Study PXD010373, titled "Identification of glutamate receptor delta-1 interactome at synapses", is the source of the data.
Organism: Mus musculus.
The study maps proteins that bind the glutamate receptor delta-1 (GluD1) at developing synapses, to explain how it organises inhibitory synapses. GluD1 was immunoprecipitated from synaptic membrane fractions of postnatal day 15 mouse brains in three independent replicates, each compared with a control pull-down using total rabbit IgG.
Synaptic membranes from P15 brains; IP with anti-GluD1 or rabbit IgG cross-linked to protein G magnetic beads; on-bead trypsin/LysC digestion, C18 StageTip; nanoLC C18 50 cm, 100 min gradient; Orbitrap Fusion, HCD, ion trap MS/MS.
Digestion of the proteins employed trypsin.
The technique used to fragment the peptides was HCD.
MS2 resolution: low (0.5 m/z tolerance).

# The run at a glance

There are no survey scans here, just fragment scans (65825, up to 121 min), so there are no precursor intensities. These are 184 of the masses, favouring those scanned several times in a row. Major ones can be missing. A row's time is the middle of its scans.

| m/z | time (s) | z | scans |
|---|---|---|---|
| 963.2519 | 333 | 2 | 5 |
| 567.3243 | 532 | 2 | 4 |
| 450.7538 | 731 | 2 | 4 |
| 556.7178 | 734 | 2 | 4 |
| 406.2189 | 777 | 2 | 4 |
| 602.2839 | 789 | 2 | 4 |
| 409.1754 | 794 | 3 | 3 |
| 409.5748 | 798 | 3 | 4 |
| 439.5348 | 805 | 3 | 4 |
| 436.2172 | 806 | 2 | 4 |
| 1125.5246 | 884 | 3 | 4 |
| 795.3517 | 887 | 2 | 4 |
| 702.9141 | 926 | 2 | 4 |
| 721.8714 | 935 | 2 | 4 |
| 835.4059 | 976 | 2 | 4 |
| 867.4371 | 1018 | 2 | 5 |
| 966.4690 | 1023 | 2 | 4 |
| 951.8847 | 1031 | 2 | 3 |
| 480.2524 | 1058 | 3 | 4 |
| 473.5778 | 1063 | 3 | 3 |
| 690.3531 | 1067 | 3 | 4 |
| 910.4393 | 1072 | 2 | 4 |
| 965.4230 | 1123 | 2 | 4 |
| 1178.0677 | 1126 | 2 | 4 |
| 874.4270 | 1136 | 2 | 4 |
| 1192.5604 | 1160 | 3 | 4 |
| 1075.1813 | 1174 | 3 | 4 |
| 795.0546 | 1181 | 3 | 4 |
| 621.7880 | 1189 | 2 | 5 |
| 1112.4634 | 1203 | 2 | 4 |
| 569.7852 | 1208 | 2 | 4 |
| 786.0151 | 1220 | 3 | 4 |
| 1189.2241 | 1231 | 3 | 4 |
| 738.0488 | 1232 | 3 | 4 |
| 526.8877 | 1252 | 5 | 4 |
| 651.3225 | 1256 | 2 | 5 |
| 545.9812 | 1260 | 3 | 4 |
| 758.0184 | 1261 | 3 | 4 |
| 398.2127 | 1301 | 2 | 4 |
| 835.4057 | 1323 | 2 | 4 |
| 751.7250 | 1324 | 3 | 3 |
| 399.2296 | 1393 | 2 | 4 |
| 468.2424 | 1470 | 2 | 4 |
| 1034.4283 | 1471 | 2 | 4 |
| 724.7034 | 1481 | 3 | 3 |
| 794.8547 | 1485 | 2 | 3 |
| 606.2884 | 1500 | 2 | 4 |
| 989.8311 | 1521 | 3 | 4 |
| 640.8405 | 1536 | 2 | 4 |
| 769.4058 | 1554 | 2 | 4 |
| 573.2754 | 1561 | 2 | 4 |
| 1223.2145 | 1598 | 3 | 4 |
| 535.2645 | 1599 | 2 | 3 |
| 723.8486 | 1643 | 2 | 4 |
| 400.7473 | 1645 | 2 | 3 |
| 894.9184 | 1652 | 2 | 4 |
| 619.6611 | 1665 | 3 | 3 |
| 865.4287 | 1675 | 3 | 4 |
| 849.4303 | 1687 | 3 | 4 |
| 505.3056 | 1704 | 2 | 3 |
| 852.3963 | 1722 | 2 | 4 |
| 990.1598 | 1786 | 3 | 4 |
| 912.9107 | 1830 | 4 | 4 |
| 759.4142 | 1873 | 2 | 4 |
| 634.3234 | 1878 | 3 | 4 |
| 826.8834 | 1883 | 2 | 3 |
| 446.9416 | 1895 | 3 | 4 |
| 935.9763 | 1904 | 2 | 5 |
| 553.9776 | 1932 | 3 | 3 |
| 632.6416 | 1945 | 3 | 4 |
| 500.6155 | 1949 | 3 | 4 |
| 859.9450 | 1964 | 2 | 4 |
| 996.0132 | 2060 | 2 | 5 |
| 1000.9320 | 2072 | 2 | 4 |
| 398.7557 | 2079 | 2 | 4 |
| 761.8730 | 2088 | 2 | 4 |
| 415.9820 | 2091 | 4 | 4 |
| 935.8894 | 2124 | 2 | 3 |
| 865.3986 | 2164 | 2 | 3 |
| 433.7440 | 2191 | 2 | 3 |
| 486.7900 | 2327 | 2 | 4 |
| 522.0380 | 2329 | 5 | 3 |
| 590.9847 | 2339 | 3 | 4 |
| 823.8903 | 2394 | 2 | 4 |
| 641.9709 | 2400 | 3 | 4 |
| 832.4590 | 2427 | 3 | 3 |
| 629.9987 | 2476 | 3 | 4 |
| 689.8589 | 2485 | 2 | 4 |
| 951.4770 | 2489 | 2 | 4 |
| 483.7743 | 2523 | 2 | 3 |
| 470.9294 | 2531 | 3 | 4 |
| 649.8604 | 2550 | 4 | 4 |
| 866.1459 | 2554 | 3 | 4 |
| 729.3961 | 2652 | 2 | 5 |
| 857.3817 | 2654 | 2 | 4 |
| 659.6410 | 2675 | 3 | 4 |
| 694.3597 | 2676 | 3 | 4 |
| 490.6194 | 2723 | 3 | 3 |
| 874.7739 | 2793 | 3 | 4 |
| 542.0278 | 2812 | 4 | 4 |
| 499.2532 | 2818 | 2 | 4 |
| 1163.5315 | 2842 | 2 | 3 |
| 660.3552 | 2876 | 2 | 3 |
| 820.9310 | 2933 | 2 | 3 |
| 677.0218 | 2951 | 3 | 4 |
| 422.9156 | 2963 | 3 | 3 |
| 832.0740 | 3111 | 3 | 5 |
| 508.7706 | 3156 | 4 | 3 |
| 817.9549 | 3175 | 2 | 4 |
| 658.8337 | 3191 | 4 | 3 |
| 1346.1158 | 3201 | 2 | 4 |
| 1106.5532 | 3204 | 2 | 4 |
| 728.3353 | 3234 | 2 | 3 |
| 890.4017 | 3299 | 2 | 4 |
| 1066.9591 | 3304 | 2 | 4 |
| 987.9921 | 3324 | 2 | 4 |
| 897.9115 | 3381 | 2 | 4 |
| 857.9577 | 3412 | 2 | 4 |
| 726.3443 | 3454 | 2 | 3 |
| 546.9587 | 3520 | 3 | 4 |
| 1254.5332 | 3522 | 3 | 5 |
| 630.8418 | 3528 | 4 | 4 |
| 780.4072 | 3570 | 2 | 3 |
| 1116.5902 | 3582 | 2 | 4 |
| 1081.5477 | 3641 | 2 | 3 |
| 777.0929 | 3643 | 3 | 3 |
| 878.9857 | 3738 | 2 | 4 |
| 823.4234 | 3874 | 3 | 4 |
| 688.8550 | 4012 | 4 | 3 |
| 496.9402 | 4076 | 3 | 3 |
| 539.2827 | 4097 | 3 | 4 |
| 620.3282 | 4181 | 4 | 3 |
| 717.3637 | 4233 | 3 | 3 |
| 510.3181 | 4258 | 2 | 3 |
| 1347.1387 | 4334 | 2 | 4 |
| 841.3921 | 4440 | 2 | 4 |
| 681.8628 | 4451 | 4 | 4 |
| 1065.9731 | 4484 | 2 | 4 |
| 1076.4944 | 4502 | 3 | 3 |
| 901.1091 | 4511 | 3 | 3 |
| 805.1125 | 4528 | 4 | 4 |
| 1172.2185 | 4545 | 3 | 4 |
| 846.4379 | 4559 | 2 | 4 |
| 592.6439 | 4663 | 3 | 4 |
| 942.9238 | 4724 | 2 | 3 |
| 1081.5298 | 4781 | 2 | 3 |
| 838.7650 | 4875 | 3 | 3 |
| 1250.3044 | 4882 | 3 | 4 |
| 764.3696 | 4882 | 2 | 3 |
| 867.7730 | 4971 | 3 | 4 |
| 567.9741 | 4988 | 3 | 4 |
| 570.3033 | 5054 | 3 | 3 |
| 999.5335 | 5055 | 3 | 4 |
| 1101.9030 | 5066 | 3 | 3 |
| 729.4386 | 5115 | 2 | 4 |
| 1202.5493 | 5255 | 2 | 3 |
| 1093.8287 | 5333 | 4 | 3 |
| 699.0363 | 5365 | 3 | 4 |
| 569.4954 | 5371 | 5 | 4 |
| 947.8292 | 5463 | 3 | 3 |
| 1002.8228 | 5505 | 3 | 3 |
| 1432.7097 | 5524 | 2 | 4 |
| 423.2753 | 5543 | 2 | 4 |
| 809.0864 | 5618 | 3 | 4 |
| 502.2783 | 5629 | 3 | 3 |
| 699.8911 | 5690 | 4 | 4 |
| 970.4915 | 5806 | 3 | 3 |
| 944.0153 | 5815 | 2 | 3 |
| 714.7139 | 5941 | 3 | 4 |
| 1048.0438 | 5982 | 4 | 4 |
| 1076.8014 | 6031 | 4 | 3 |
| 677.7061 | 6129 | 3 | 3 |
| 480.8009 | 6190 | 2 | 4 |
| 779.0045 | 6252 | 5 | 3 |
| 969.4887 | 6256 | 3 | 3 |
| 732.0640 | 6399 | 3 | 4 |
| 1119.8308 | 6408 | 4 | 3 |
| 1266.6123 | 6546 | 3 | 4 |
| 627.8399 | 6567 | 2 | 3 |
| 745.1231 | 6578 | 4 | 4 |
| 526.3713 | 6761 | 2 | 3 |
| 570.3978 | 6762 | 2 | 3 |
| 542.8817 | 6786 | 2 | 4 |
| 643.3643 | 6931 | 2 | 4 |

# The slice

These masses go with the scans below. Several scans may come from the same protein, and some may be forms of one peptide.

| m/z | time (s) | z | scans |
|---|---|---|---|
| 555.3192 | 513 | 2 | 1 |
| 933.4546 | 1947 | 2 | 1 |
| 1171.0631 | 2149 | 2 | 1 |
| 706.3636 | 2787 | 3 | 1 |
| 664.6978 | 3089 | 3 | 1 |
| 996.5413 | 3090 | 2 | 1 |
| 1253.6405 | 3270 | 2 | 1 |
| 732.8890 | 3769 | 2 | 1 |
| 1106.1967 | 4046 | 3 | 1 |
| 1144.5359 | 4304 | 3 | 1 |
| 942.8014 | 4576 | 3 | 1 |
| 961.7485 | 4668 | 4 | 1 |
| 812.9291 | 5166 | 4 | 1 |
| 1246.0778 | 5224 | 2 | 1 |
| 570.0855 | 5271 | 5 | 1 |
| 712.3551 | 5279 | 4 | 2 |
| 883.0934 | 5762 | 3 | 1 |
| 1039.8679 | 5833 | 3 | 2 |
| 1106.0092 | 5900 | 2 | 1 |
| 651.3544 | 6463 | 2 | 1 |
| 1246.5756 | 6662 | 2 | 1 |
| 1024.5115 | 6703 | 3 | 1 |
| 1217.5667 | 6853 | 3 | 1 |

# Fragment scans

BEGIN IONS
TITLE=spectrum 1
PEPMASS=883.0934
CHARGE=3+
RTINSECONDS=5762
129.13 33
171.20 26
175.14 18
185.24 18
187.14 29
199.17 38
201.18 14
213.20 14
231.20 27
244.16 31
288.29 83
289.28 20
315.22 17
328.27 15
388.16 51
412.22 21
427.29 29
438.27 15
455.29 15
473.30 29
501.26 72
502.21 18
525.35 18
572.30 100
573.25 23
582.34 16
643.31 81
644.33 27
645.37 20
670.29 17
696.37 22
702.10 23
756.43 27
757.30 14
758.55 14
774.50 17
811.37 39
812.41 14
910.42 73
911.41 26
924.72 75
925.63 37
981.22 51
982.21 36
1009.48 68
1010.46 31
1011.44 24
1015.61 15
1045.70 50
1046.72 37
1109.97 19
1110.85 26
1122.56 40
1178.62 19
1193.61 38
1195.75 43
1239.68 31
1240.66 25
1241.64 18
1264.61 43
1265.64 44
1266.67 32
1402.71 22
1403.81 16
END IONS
Peak labels:
129.13,b2
175.14,y1
288.29,y2
315.22,b4
412.22,b5-NH3
670.29,b7-NH3
702.10,y11^2
756.43,y6-H2O
757.30,y6-H2O isotope
774.50,y6
924.72,y15^2
981.22,y16^2
1015.61,y8
1045.70,y17^2
1109.97,y18^2
1178.62,y9
1195.75,y20^2
1265.64,y10
1266.67,y10 isotope
1402.71,y11
1403.81,y11 isotope
Call: AGEGNEEISNMIHSYIKEIEDLR
Est. probability: 0.99
Competing matches: none found
Source protein: Kinesin-like protein KIF21A (Kif21a, Q9QXL2)

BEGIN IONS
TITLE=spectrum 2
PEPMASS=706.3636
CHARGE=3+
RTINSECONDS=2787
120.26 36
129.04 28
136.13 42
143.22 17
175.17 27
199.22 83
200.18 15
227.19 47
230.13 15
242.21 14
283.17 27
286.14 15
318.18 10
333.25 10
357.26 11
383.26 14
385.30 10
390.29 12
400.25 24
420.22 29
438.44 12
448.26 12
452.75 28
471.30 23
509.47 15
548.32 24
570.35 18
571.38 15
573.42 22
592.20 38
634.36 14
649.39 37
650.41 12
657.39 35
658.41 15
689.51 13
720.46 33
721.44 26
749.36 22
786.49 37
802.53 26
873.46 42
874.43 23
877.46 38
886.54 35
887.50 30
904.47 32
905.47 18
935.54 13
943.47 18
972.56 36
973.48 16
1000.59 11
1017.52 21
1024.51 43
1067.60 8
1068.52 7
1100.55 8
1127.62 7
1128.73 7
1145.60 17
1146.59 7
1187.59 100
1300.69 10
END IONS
Peak labels:
120.26,immonium F
136.13,immonium Y
175.17,y1
227.19,b2-H2O
286.14,y3-NH3
383.26,b3-H2O or y4-NH3
400.25,y4
452.75,b7^2
471.30,y5
509.47,b8^2
570.35,y6
573.42,b9^2
657.39,y7
658.41,y7 isotope
786.49,y8
873.46,y9
874.43,y9 isotope
886.54,b7-H2O
904.47,b7
905.47,b7 isotope
972.56,y10
973.48,y10 isotope
1000.59,b8-NH3
1017.52,b8
1100.55,y11
1127.62,b9-H2O
1128.73,b9-NH3
1145.60,b9
1146.59,b9 isotope
Call: FPRPDYQLQVSESVAPGAR
Est. probability: 0.99
Competing matches: none found
Source protein: Protocadherin alpha C2 (Pcdhac2, Q91Y09)

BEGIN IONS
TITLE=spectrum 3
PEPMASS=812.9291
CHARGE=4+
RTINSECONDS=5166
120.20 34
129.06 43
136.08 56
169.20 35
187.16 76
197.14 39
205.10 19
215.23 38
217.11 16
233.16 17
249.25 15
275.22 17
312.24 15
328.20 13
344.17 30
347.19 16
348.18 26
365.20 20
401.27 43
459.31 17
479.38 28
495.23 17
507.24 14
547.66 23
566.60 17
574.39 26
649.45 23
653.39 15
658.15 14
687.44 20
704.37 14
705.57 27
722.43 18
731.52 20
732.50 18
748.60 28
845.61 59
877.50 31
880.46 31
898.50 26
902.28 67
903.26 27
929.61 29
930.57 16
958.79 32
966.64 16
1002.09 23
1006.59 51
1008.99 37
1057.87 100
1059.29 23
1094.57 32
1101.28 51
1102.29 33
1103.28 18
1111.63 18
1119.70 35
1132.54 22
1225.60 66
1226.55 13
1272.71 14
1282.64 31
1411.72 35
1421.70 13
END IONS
Peak labels:
120.20,immonium F
129.06,y1-H2O
136.08,immonium Y
275.22,y2
328.20,y3-H2O
344.17,y6^2
348.18,b3
459.31,y4
495.23,b4
574.39,y5
653.39,b6
687.44,y6
705.57,y19^3
722.43,b7-H2O or b14^2
845.61,y15^2
880.46,b9-H2O
898.50,b9
902.28,y16^2
929.61,y8
930.57,y8 isotope
958.79,y17^2
1008.99,y18^2
1057.87,y19^2
1101.28,y20^2
1132.54,b11
1272.71,y11
Call: SPYFSASSAFSPTILSSDKETIEIIDLAKK as its M+3 isotope
Est. probability: 0.99
Competing matches: none found
Source protein: Kinesin-like protein KIF21A (Kif21a, Q9QXL2)

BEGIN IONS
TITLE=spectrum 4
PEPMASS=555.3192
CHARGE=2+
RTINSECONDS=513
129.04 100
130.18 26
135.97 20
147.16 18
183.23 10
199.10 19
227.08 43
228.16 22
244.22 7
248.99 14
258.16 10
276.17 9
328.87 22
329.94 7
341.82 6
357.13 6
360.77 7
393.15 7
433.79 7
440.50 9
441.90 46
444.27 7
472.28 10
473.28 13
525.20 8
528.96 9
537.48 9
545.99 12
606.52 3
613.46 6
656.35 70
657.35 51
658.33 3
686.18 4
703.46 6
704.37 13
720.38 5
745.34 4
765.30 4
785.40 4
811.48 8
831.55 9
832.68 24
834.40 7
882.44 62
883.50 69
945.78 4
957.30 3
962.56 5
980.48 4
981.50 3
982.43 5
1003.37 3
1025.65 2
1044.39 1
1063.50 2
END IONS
Peak labels:
228.16,b2
258.16,y2-H2O
276.17,y2
328.87,y6^2
357.13,y3-H2O
393.15,y7^2
441.90,y8^2
472.28,y4
656.35,y6
785.40,y7
834.40,b8
882.44,y8
Call: KVPEPSPVTR
Est. probability: 0.99
Competing matches: none found
Source protein: Kinesin-like protein KIF21A (Kif21a, Q9QXL2)

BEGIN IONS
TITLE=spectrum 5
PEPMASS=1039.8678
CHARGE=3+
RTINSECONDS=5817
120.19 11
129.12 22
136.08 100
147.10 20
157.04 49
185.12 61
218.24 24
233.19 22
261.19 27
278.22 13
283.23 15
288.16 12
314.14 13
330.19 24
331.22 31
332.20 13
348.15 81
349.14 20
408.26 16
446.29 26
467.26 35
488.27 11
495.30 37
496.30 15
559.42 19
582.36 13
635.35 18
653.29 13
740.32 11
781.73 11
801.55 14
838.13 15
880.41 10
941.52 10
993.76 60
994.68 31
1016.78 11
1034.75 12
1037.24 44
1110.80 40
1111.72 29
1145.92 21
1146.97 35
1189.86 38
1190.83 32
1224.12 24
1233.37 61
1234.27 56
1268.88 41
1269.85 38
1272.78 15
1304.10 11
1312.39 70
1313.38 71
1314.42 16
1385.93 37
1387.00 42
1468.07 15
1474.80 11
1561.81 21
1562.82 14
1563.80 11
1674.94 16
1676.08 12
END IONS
Peak labels:
120.19,immonium F
129.12,y1-H2O
136.08,immonium Y
147.10,y1
157.04,a2
185.12,b2
218.24,y2
314.14,y3-NH3
330.19,b3-H2O
331.22,y3
348.15,b3
446.29,y4
467.26,a4
495.30,b4
496.30,b4 isotope
559.42,y5
582.36,b5
635.35,b6-H2O
653.29,b6
740.32,b7
781.73,y14^2
801.55,y7
838.13,y15^2
880.41,b9-H2O
993.76,y18^2
1037.24,y19^2
1110.80,y20^2
1189.86,y22^2
1233.37,y23^2
1268.88,y24^2
1272.78,y11
1312.39,y25^2
1385.93,y26^2
1474.80,y13
1561.81,y14
1562.82,y14 isotope
1674.94,y15
1676.08,y15 isotope
Call: SPYFSASSAFSPTILSSDKETIEIIDLAK
Est. probability: 0.99
Competing matches: none found
Source protein: Kinesin-like protein KIF21A (Kif21a, Q9QXL2)

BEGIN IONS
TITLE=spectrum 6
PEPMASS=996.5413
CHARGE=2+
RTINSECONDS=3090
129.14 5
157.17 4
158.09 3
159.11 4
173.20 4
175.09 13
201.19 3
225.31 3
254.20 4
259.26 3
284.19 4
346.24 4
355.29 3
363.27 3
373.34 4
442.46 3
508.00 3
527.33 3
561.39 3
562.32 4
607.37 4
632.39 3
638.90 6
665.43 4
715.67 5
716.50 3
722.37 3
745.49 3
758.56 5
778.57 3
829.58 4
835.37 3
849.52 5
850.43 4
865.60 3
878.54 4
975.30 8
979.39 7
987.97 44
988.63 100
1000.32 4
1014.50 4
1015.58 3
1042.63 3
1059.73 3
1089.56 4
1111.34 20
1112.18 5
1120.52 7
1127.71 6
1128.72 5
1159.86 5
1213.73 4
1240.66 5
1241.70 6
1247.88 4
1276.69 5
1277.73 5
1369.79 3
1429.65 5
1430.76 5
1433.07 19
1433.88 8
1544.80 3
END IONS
Peak labels:
129.14,a1
157.17,y1-H2O
175.09,y1
259.26,y2-NH3
346.24,y3-NH3
363.27,y3
607.37,y5-NH3
638.90,y11^2
865.60,y7
987.97,precursor-H2O^2
1014.50,b9
1127.71,b10
1240.66,b11
1276.69,y11
Call: RLFNGQQGIIIQNFSTR
Est. probability: 0.90
Competing matches: none found
Source protein: Neuronal growth regulator 1 (Negr1, Q80Z24)

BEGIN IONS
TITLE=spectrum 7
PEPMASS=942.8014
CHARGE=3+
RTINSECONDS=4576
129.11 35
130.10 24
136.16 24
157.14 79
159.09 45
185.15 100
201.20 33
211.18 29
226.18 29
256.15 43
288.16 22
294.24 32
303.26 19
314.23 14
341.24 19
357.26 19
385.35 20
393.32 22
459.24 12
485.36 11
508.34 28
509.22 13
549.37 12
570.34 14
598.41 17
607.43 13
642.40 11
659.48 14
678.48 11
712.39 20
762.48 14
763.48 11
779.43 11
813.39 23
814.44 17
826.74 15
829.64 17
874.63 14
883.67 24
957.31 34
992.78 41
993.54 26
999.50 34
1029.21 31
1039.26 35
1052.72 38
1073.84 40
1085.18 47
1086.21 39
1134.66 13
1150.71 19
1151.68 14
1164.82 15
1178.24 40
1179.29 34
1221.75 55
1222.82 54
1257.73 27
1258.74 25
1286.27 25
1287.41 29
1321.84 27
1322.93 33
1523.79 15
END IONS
Peak labels:
129.11,y1-H2O
157.14,a2
159.09,immonium W
185.15,b2
256.15,b3
294.24,y2
357.26,a4
385.35,b4
393.32,y3
508.34,y4
509.22,y4 isotope
607.43,y5
678.48,y6
762.48,y14^2 or y7-NH3
779.43,y7
874.63,y16-H2O^2
883.67,y16^2
957.31,y17^2
992.78,y18^2
1085.18,y20^2
1150.71,y10
1151.68,y10 isotope
1178.24,y21^2
1221.75,y22^2
1286.27,y23^2
1321.84,y24^2
1523.79,y14
Call: ALAESWNAAFLESSAKENQTAVDVFK
Est. probability: 0.99
Competing matches: none found
Source protein: GTP-binding protein Rheb (Rheb, Q921J2)

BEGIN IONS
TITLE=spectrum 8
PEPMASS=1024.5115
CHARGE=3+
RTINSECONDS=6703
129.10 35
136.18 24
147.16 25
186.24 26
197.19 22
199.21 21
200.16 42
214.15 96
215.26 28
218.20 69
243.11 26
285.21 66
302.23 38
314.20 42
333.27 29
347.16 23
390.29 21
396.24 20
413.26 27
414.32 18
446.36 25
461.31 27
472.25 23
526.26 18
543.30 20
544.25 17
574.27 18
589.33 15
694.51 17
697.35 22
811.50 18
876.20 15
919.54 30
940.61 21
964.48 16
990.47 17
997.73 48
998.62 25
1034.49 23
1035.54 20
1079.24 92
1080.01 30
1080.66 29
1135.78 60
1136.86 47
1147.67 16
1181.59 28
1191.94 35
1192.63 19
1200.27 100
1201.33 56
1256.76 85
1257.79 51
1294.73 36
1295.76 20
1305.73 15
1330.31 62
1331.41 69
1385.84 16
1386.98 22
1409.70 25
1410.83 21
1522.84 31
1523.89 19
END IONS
Peak labels:
129.10,y1-H2O
136.18,immonium Y
147.16,y1
186.24,a2
197.19,b2-NH3
200.16,y2-H2O
214.15,b2
218.20,y2
285.21,b3
333.27,y3
396.24,b4-NH3
413.26,b4
446.36,y4
543.30,b5-NH3 or y5-H2O
811.50,y14^2
876.20,y15^2
919.54,y8
940.61,y16^2
997.73,y17^2
1034.49,y9
1079.24,y18^2
1135.78,y19^2
1181.59,y10
1192.63,b10
1200.27,y20^2
1256.76,y21^2
1294.73,y11
1295.76,y11 isotope
1330.31,y22^2
1409.70,y12
1410.83,y12 isotope
1522.84,y13
1523.89,y13 isotope
Call: VNAQFLELYNEEVLDLFDTTRDIDAK
Est. probability: 0.99
Competing matches: none found
Source protein: Kinesin-like protein KIF21A (Kif21a, Q9QXL2)

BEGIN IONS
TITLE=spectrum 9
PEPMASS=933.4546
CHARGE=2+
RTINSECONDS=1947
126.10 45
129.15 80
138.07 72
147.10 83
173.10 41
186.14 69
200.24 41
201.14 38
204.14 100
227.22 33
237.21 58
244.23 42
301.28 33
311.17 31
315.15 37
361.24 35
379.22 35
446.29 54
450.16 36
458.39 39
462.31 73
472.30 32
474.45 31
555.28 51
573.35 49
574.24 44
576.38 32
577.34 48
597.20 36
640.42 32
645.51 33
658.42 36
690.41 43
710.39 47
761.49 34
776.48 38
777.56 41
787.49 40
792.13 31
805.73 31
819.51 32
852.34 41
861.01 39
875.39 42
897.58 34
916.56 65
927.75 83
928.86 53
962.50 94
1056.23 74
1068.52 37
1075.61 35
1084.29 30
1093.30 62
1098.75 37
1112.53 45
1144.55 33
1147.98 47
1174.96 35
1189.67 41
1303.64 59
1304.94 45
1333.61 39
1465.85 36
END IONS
Peak labels:
129.15,y1-H2O
147.10,y1
186.14,y2-H2O
204.14,y2
237.21,a2
379.22,b3
446.29,y4
450.16,b4
776.48,y7
875.39,y8
962.50,y9
1075.61,y10
1189.67,y11
1303.64,y12
Call: TYNALNNLSVNSENQGK
Est. probability: 0.99
Competing matches: none found
Source protein: Armadillo repeat-containing X-linked protein 1 (Armcx1, Q9CX83)

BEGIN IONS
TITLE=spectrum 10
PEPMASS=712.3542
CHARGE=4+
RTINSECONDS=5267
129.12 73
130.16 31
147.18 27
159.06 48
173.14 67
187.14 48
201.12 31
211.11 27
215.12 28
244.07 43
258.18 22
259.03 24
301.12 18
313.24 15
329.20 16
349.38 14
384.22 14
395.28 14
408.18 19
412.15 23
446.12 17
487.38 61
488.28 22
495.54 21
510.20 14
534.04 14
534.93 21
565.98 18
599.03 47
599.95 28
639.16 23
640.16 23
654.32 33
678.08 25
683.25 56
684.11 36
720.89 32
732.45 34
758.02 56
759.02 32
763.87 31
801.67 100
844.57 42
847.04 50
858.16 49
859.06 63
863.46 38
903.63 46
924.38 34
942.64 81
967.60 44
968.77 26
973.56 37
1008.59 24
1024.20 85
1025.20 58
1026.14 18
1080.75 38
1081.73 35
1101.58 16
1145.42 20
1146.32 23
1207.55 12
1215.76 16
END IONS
Against scan 1, the neutral mass is about 199.13 Da heavier. Recurring here: that scan's b2. Shifted by that mass, divided by the ion's charge: scan 1's y2 to 487.38 (y4 here), y6 to 973.56 (y8 here), y11^2 to 801.67 (y13^2 here), y15^2 to 1024.20 (y17^2 here), y16^2 to 1080.75 (y18^2 here).
Peak labels:
129.12,b2
147.18,y1
258.18,b3
412.15,b5-NH3
487.38,y4
488.28,y4 isotope
534.93,y13^3
654.32,y16^3
720.89,y18^3
763.87,y19^3
801.67,y13^2
844.57,y7
858.16,y14^2
973.56,y8
1024.20,y17^2
1080.75,y18^2
1101.58,y9
1145.42,y19^2
Call: AGEGNEEISNMIHSYIKEIEDLRAK
Est. probability: 0.99
Competing matches: none found
Source protein: Kinesin-like protein KIF21A (Kif21a, Q9QXL2)

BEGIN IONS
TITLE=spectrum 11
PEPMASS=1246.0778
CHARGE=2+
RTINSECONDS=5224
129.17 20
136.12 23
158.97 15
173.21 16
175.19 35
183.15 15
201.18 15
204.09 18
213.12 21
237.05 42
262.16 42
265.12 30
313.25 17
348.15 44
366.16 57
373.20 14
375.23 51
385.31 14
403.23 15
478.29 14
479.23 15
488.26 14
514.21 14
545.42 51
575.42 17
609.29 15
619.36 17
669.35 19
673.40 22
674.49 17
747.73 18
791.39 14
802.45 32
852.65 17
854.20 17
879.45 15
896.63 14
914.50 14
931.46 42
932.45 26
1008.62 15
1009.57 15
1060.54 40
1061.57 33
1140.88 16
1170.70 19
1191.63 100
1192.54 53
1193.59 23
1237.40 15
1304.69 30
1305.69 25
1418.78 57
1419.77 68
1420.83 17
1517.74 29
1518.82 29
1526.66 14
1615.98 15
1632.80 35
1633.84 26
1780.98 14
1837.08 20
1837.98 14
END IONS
Peak labels:
136.12,immonium Y
175.19,y1
237.05,a2
262.16,y2
265.12,b2
348.15,b3-H2O
366.16,b3
375.23,y3
479.23,b4-H2O
488.26,y4
545.42,y5
673.40,y6
802.45,y7
914.50,y8-NH3
931.46,y8
932.45,y8 isotope
1060.54,y9
1061.57,y9 isotope
1191.63,y10
1192.54,y10 isotope
1237.40,precursor-H2O^2
1304.69,y11
1305.69,y11 isotope
1418.78,y12
1517.74,y13
1518.82,y13 isotope
1632.80,y14
1633.84,y14 isotope
1837.08,y16
1837.98,y16 isotope
Call: TYTMGTGFDVNIMEEEQGIISR
Est. probability: 0.99
Competing matches: none found
Source protein: Kinesin-like protein KIF21A (Kif21a, Q9QXL2)

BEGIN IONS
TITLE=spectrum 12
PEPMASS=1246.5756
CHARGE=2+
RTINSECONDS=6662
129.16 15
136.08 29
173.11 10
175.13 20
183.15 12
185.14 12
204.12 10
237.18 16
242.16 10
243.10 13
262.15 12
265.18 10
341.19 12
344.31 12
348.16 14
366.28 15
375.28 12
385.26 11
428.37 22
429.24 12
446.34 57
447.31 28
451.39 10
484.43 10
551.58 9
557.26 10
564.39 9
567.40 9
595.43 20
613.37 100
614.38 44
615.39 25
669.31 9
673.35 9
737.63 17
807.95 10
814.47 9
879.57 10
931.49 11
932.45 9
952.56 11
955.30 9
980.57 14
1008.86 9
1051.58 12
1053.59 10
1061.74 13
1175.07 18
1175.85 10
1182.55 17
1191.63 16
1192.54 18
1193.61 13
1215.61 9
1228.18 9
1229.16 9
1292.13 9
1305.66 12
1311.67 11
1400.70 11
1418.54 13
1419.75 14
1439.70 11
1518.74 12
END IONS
Peak labels:
136.08,immonium Y
175.13,y1
237.18,a2
262.15,y2
265.18,b2
348.16,b3-H2O
366.28,b3
375.28,y3
1061.74,y9
1192.54,y10
1193.61,y10 isotope
1305.66,y11
1419.75,y12
1518.74,y13
Call: TYTMGTGFDVNIMEEEQ[+0.9840]GIISR
Est. probability: 0.40
Competing matches: none found
Source protein: Kinesin-like protein KIF21A (Kif21a, Q9QXL2), if the peptide is right

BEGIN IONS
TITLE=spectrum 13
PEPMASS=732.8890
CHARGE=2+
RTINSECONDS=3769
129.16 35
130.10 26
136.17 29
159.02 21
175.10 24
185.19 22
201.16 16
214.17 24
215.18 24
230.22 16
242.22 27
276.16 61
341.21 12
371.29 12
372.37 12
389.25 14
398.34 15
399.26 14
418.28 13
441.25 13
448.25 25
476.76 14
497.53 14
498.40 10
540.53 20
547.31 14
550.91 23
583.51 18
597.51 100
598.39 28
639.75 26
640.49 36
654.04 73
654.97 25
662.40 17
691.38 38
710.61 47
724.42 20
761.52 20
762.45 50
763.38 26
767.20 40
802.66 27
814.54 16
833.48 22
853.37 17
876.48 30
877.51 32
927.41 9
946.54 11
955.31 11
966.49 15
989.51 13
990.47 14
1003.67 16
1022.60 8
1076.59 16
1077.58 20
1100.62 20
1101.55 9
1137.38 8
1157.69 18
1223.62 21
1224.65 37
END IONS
Peak labels:
175.10,y1
214.17,a2
242.22,b2
371.29,b3-H2O
372.37,b3-NH3 or y7-H2O^2
389.25,b3
448.25,a4
662.40,y6
761.52,y7
876.48,y8
989.51,y9
1076.59,y10
1223.62,y11
Call: QLFSIDVTTGEVR
Est. probability: 0.90
Competing matches: none found
Source protein: Protocadherin alpha C2 (Pcdhac2, Q91Y09)

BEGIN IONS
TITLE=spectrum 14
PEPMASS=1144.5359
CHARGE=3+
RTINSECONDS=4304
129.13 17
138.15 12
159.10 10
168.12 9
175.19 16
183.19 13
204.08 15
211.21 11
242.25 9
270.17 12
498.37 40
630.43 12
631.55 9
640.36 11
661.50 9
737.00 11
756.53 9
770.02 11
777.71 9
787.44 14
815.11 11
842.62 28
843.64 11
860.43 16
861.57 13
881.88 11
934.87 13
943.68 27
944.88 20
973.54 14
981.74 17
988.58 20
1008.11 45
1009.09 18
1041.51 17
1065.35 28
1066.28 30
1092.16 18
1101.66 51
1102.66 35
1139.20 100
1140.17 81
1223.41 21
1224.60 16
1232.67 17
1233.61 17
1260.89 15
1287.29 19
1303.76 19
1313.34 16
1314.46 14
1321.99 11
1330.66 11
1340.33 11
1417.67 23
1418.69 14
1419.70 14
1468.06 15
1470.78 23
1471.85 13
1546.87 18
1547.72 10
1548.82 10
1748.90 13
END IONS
Peak labels:
129.13,a1
175.19,y1
242.25,a2
270.17,b2
498.37,b4
630.43,y5
756.53,b6
842.62,y14^2
860.43,y7
943.68,b16^2
981.74,y16^2
988.58,y8
1008.11,b17^2
1041.51,b9
1065.35,b18^2
1101.66,y9
1102.66,y9 isotope
1232.67,y10
1260.89,y21^2
1303.76,y11
1417.67,y12
1418.69,y12 isotope
1468.06,y25^2
1470.78,b13
1471.85,b13 isotope
1546.87,y13
1547.72,y13 isotope
1748.90,b15
Call: RIIDEEGVESINDMFHENAMLQTENNNLR
Est. probability: 0.99
Competing matches: none found
Source protein: Kinesin-like protein KIF21A (Kif21a, Q9QXL2)

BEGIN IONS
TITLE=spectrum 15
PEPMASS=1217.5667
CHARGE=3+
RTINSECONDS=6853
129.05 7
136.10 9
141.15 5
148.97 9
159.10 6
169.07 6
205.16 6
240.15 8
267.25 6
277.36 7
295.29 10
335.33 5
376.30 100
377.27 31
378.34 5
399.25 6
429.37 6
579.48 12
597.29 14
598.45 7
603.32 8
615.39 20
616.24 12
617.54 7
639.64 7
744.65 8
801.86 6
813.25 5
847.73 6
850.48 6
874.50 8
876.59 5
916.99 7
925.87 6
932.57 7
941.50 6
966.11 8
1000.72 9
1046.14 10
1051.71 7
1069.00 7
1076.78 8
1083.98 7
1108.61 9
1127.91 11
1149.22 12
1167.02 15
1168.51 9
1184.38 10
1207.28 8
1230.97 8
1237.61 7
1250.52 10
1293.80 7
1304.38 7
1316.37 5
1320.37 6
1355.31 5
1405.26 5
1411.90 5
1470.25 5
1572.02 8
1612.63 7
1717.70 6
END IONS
Peak labels: -
Call: unknown

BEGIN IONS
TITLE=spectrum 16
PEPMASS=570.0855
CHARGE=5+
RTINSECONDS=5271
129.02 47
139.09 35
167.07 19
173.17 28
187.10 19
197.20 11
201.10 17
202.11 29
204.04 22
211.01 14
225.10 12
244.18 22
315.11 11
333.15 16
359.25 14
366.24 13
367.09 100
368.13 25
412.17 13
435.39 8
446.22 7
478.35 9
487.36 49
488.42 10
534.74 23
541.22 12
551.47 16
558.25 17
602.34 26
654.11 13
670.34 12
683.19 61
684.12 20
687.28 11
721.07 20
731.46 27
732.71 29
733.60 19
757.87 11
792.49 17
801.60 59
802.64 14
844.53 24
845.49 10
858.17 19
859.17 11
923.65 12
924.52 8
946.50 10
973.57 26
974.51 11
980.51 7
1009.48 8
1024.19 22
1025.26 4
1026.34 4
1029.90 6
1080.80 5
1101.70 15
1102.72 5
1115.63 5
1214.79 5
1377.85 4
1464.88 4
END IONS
Same neutral mass as scan 10, at another charge and at about the same time. Recurring here: scan 10's y9, y13^2, y13^3, y14^2, y16^3, y17^2, y18^2 and y18^3.
Peak labels:
129.02,b2
201.10,y2-NH3
244.18,y4^2
315.11,b4
366.24,y6^2
412.17,b5-NH3
487.36,y4
488.42,y4 isotope
534.74,y13^3
541.22,b6-NH3
551.47,y9^2
558.25,b6
602.34,y5
654.11,y16^3
670.34,b7-NH3
683.19,y17^3
687.28,b7
721.07,y18^3
731.46,y6
792.49,y13-H2O^2
801.60,y13^2
844.53,y7
845.49,y7 isotope
858.17,y14^2
923.65,y15^2
973.57,y8
974.51,y8 isotope
980.51,y16^2
1024.19,y17^2
1080.80,y18^2
1101.70,y9
1102.72,y9 isotope
1214.79,y10
1377.85,y11
1464.88,y12
Call: AGEGNEEISNMIHSYIKEIEDLRAK
Est. probability: 0.99
Competing matches: none found
Source protein: Kinesin-like protein KIF21A (Kif21a, Q9QXL2)

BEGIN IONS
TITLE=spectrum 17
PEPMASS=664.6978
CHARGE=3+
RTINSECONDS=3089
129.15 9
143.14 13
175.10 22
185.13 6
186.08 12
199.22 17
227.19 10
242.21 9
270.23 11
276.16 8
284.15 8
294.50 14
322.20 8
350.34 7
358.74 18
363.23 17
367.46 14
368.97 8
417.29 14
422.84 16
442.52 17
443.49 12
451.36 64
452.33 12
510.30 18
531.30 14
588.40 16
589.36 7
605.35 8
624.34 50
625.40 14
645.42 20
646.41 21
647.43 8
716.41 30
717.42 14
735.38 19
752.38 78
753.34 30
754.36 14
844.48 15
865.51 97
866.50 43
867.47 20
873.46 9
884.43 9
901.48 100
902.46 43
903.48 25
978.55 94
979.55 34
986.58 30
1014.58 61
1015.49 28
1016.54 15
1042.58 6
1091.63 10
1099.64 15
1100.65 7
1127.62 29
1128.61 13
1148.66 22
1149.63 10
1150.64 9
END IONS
Same neutral mass as scan 6, at another charge and at about the same time. Shared peaks include scan 6's b9, b10, y1, y3 and y7.
Peak labels:
129.15,a1
175.10,y1
242.21,a2
270.23,b2
276.16,y2
358.74,b6^2
363.23,y3
417.29,b3
422.84,b7^2
451.36,b8^2
510.30,y4
531.30,b4
588.40,b5
589.36,b5 isotope
624.34,y5
625.40,y5 isotope
716.41,b6
717.42,b6 isotope
735.38,y6-NH3
752.38,y6
753.34,y6 isotope
844.48,b7
865.51,y7
866.50,y7 isotope
901.48,b8
902.46,b8 isotope
978.55,y8
979.55,y8 isotope
1014.58,b9
1015.49,b9 isotope
1091.63,y9
1127.62,b10
1128.61,b10 isotope
1148.66,y10
1149.63,y10 isotope
Call: RLFNGQQGIIIQNFSTR
Est. probability: 0.99
Competing matches: none found
Source protein: Neuronal growth regulator 1 (Negr1, Q80Z24)

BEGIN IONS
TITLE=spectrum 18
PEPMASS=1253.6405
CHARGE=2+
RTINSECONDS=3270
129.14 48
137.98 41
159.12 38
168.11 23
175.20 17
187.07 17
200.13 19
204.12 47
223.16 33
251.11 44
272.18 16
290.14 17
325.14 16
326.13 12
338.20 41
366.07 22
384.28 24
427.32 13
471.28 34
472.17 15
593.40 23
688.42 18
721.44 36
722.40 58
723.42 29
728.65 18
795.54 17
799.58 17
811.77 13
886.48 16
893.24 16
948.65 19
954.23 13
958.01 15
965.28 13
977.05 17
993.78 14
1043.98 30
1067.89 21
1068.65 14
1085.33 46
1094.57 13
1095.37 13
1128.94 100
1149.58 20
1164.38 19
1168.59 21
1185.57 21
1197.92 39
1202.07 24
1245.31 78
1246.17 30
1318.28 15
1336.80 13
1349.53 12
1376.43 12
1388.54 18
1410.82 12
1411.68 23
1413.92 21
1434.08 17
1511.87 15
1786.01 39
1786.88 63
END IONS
Peak labels:
175.20,y1
223.16,a2
251.11,b2
338.20,b3
593.40,b6
721.44,b7
722.40,y6
723.42,y6 isotope
948.65,b9-NH3 or y16-H2O^2
1085.33,y19^2
1094.57,b10
1128.94,y20^2
1786.01,y15
Call: HISPSAKPFENGQYLDIYGITR
Est. probability: 0.90
Competing matches: none found
Source protein: Neuronal growth regulator 1 (Negr1, Q80Z24)

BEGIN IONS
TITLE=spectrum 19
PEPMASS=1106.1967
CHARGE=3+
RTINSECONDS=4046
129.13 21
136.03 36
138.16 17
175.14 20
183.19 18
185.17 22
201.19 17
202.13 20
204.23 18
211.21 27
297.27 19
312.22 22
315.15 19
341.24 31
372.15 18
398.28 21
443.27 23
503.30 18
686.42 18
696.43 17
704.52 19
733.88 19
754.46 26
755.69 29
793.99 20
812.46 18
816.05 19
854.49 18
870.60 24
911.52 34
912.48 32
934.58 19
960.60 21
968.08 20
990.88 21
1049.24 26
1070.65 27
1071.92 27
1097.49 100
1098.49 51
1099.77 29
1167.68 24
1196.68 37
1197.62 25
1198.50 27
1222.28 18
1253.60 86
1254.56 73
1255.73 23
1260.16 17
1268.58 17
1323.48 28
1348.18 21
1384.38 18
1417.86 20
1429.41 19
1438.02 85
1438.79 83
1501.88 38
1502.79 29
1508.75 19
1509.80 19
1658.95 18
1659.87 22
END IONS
Peak labels:
136.03,immonium Y
175.14,y1
185.17,b2-NH3
202.13,b2
297.27,b3-H2O
315.15,b3
341.24,y3-H2O
372.15,b4
398.28,y4-H2O
443.27,b5
503.30,y5
854.49,y8
911.52,y9 or y17^2
968.08,y18^2
1097.49,y11
1098.49,y11 isotope
1196.68,y12
1197.62,y12 isotope
1253.60,y13
1254.56,y13 isotope
1268.58,b13
1438.02,y27^2
1501.88,y29^2
1658.95,b16 or y16
Call: NSLGAPSALDRGENLYYEIGVGEGTSYSGPSR
Est. probability: 0.90
Competing matches: none found
Source protein: Rho GTPase-activating protein 33 (Arhgap33, Q80YF9)

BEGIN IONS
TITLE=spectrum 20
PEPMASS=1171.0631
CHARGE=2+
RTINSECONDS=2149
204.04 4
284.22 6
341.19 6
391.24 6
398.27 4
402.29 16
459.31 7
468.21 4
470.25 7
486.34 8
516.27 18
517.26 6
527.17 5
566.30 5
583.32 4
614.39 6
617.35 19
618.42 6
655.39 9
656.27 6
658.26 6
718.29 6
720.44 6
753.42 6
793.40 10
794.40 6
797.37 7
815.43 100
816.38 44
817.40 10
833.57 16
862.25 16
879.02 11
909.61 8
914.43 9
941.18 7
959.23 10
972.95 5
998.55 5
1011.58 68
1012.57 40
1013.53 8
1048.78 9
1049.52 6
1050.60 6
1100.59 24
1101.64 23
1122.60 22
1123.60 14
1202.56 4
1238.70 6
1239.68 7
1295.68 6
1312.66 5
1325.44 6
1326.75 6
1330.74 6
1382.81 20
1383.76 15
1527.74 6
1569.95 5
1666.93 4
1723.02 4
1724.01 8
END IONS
Peak labels:
391.24,b4
402.29,y4
459.31,y5
486.34,b5-H2O
516.27,y6
517.26,y6 isotope
617.35,y7
618.42,y7 isotope
658.26,b7-H2O
718.29,y8
797.37,y9-H2O
815.43,y9
816.38,y9 isotope
833.57,y18^2
862.25,y19^2
914.43,y10
959.23,b10
998.55,b11-H2O
1011.58,y11
1012.57,y11 isotope
1122.60,y12-NH3
1123.60,y12-NH3 isotope
1202.56,b13
1238.70,y13
1312.66,b14-H2O
1330.74,b14
1382.81,y15
1383.76,y15 isotope
1723.02,y19
Call: STDSLDGPGEGSVQPVPTTGGPGTK
Est. probability: 0.99
Competing matches: none found
Source protein: Rho GTPase-activating protein 33 (Arhgap33, Q80YF9)

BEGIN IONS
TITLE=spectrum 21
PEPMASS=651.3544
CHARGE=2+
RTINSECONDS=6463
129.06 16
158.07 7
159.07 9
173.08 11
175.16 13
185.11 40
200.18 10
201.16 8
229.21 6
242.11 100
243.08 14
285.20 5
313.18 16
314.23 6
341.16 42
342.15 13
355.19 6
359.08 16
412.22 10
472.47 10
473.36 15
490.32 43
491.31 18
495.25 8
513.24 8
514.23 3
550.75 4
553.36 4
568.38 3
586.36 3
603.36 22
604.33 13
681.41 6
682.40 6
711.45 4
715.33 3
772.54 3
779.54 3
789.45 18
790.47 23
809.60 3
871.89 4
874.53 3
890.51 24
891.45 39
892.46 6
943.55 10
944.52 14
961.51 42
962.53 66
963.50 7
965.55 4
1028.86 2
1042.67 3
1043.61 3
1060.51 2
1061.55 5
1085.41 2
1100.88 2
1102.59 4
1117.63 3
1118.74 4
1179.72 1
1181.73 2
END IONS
Peak labels:
158.07,y1-NH3
159.07,immonium W
175.16,y1
185.11,b2
229.21,y2-NH3
242.11,b3
313.18,a4
341.16,b4
412.22,b5
472.47,y8-H2O^2
490.32,y4
491.31,y4 isotope
495.25,b6-H2O
513.24,b6
514.23,b6 isotope
586.36,y5-NH3
603.36,y5
681.41,b7-H2O
789.45,y6
890.51,y7
891.45,b9-H2O
892.46,b9-H2O isotope
943.55,y8-H2O
944.52,y8-NH3
961.51,y8
1042.67,y9-H2O
1060.51,y9
1117.63,y10
Call: [+42.0106]-AAGVATWLPFAR
Est. probability: 0.99
Competing matches: none found
Source protein: A-type voltage-gated potassium channel KCND1 (Kcnd1, Q03719)

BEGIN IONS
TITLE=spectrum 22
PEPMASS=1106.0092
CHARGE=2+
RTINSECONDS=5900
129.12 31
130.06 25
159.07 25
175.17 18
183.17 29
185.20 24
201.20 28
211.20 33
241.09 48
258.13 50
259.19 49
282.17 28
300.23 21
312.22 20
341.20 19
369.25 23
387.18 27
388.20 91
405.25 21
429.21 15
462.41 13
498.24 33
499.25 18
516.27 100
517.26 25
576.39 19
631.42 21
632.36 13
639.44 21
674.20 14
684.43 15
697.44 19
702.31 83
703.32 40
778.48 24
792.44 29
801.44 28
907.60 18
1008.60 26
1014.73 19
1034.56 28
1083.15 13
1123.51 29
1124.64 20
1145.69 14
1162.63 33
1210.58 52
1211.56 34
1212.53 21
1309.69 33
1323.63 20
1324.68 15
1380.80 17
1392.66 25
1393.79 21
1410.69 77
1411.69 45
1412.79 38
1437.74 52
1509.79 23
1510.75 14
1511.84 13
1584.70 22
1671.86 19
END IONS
Peak labels:
129.12,y1-H2O
130.06,b1
159.07,immonium W
241.09,b2-H2O
258.13,y2-NH3
388.20,b3 or y3
498.24,b4-H2O or y4-H2O
516.27,y4 or b4
631.42,y5
684.43,b5-H2O
702.31,b5
703.32,b5 isotope
778.48,y6
801.44,b6
907.60,y7
1123.51,y9
1124.64,y9 isotope
1210.58,y10
1211.56,y10 isotope
1323.63,y11
1324.68,y11 isotope
1392.66,y12-H2O
1393.79,y12-H2O isotope
1410.69,y12
1411.69,y12 isotope
1509.79,y13
1510.75,y13 isotope
Call: [+42.0106]-SEEQWVSLSSEEFDQLQK
Est. probability: 0.99
Competing matches: none found
Source protein: Diacylglycerol kinase gamma (Dgkg, Q91WG7)

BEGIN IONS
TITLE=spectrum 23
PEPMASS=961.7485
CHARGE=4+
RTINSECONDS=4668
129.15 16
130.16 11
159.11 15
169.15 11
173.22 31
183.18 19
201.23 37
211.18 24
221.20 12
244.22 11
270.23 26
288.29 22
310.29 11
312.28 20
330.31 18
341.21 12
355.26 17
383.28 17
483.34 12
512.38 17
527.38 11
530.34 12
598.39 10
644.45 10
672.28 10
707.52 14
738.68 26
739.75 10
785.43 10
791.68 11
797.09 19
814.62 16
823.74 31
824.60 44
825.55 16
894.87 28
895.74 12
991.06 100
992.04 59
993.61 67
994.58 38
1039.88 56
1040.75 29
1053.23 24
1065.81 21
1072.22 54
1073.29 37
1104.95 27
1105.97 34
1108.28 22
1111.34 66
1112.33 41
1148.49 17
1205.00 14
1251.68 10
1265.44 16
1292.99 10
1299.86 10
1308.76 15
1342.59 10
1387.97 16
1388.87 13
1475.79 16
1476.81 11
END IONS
Peak labels:
159.11,immonium W
173.22,a2
183.18,b2-H2O
201.23,b2
270.23,b3-H2O
288.29,b3
383.28,b4-H2O
512.38,b5-H2O
530.34,b5
738.68,y14^2
991.06,y19^2 or y30^3
993.61,y9
994.58,y9 isotope
1039.88,y20^2
1053.23,y32^3
1072.22,y33^3
1108.28,y21^2
1265.44,y25^2
1299.86,y26-H2O^2
1308.76,y26^2
1387.97,y28^2
1475.79,y14
1476.81,y14 isotope
Call: SLSLEVGGEPVGTSGSGIHPPSLAHPGAWAPGPPPYLPR as its M+2 isotope
Est. probability: 0.90
Competing matches: none found
Source protein: Rho GTPase-activating protein 33 (Arhgap33, Q80YF9)

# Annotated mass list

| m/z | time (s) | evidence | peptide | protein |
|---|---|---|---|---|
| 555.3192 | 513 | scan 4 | KVPEPSPVTR | Kif21a |
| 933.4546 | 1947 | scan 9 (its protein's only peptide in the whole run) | TYNALNNLSVNSENQGK | Armcx1 (rests on one peptide) |
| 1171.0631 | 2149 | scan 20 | STDSLDGPGEGSVQPVPTTGGPGTK | Arhgap33 |
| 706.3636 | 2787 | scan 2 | FPRPDYQLQVSESVAPGAR | Pcdhac2 |
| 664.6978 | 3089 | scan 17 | RLFNGQQGIIIQNFSTR | Negr1 |
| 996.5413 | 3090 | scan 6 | RLFNGQQGIIIQNFSTR | Negr1 |
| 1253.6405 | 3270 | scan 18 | HISPSAKPFENGQYLDIYGITR | Negr1 |
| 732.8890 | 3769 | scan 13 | QLFSIDVTTGEVR | Pcdhac2 |
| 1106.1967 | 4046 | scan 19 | NSLGAPSALDRGENLYYEIGVGEGTSYSGPSR | Arhgap33 |
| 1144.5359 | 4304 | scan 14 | RIIDEEGVESINDMFHENAMLQTENNNLR | Kif21a |
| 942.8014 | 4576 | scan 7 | ALAESWNAAFLESSAKENQTAVDVFK | Rheb |
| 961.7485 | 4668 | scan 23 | SLSLEVGGEPVGTSGSGIHPPSLAHPGAWAPGPPPYLPR as its M+2 isotope | Arhgap33 |
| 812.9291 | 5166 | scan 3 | SPYFSASSAFSPTILSSDKETIEIIDLAKK as its M+3 isotope | Kif21a |
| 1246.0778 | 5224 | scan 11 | TYTMGTGFDVNIMEEEQGIISR | Kif21a |
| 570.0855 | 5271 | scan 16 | AGEGNEEISNMIHSYIKEIEDLRAK | Kif21a |
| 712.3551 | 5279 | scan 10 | AGEGNEEISNMIHSYIKEIEDLRAK | Kif21a |
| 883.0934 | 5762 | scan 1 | AGEGNEEISNMIHSYIKEIEDLR | Kif21a |
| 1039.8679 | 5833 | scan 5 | SPYFSASSAFSPTILSSDKETIEIIDLAK | Kif21a |
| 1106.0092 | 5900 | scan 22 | [+42.0106]-SEEQWVSLSSEEFDQLQK | Dgkg |
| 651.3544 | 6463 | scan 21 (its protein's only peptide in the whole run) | [+42.0106]-AAGVATWLPFAR | Kcnd1 (rests on one peptide) |
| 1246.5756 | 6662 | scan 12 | TYTMGTGFDVNIMEEEQ[+0.9840]GIISR (only a guess) | Kif21a, if the peptide is right |
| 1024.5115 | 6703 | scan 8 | VNAQFLELYNEEVLDLFDTTRDIDAK | Kif21a |
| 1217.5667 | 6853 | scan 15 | unknown | - |

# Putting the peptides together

- Scans 1, 3, 4, 5, 8, 10, 11, 14 and 16: 8 peptides of Kinesin-like protein KIF21A (Kif21a, Q9QXL2). These scans cover residues 95-116, 144-169, 408-436, 468-492, 514-543 and 1236-1245 of its 1672 residues. Scan 12 may belong here too.
- Scans 2 and 13: 2 peptides of Protocadherin alpha C2 (Pcdhac2, Q91Y09). These scans cover residues 147-165 and 305-317 of its 1006 residues.
- Scans 6, 17 and 18: 2 peptides of Neuronal growth regulator 1 (Negr1, Q80Z24). These scans cover residues 168-189 and 257-273 of its 348 residues.
- Scans 19, 20 and 23: 3 peptides of Rho GTPase-activating protein 33 (Arhgap33, Q80YF9). These scans cover residues 29-53, 954-992 and 1090-1121 of its 1305 residues.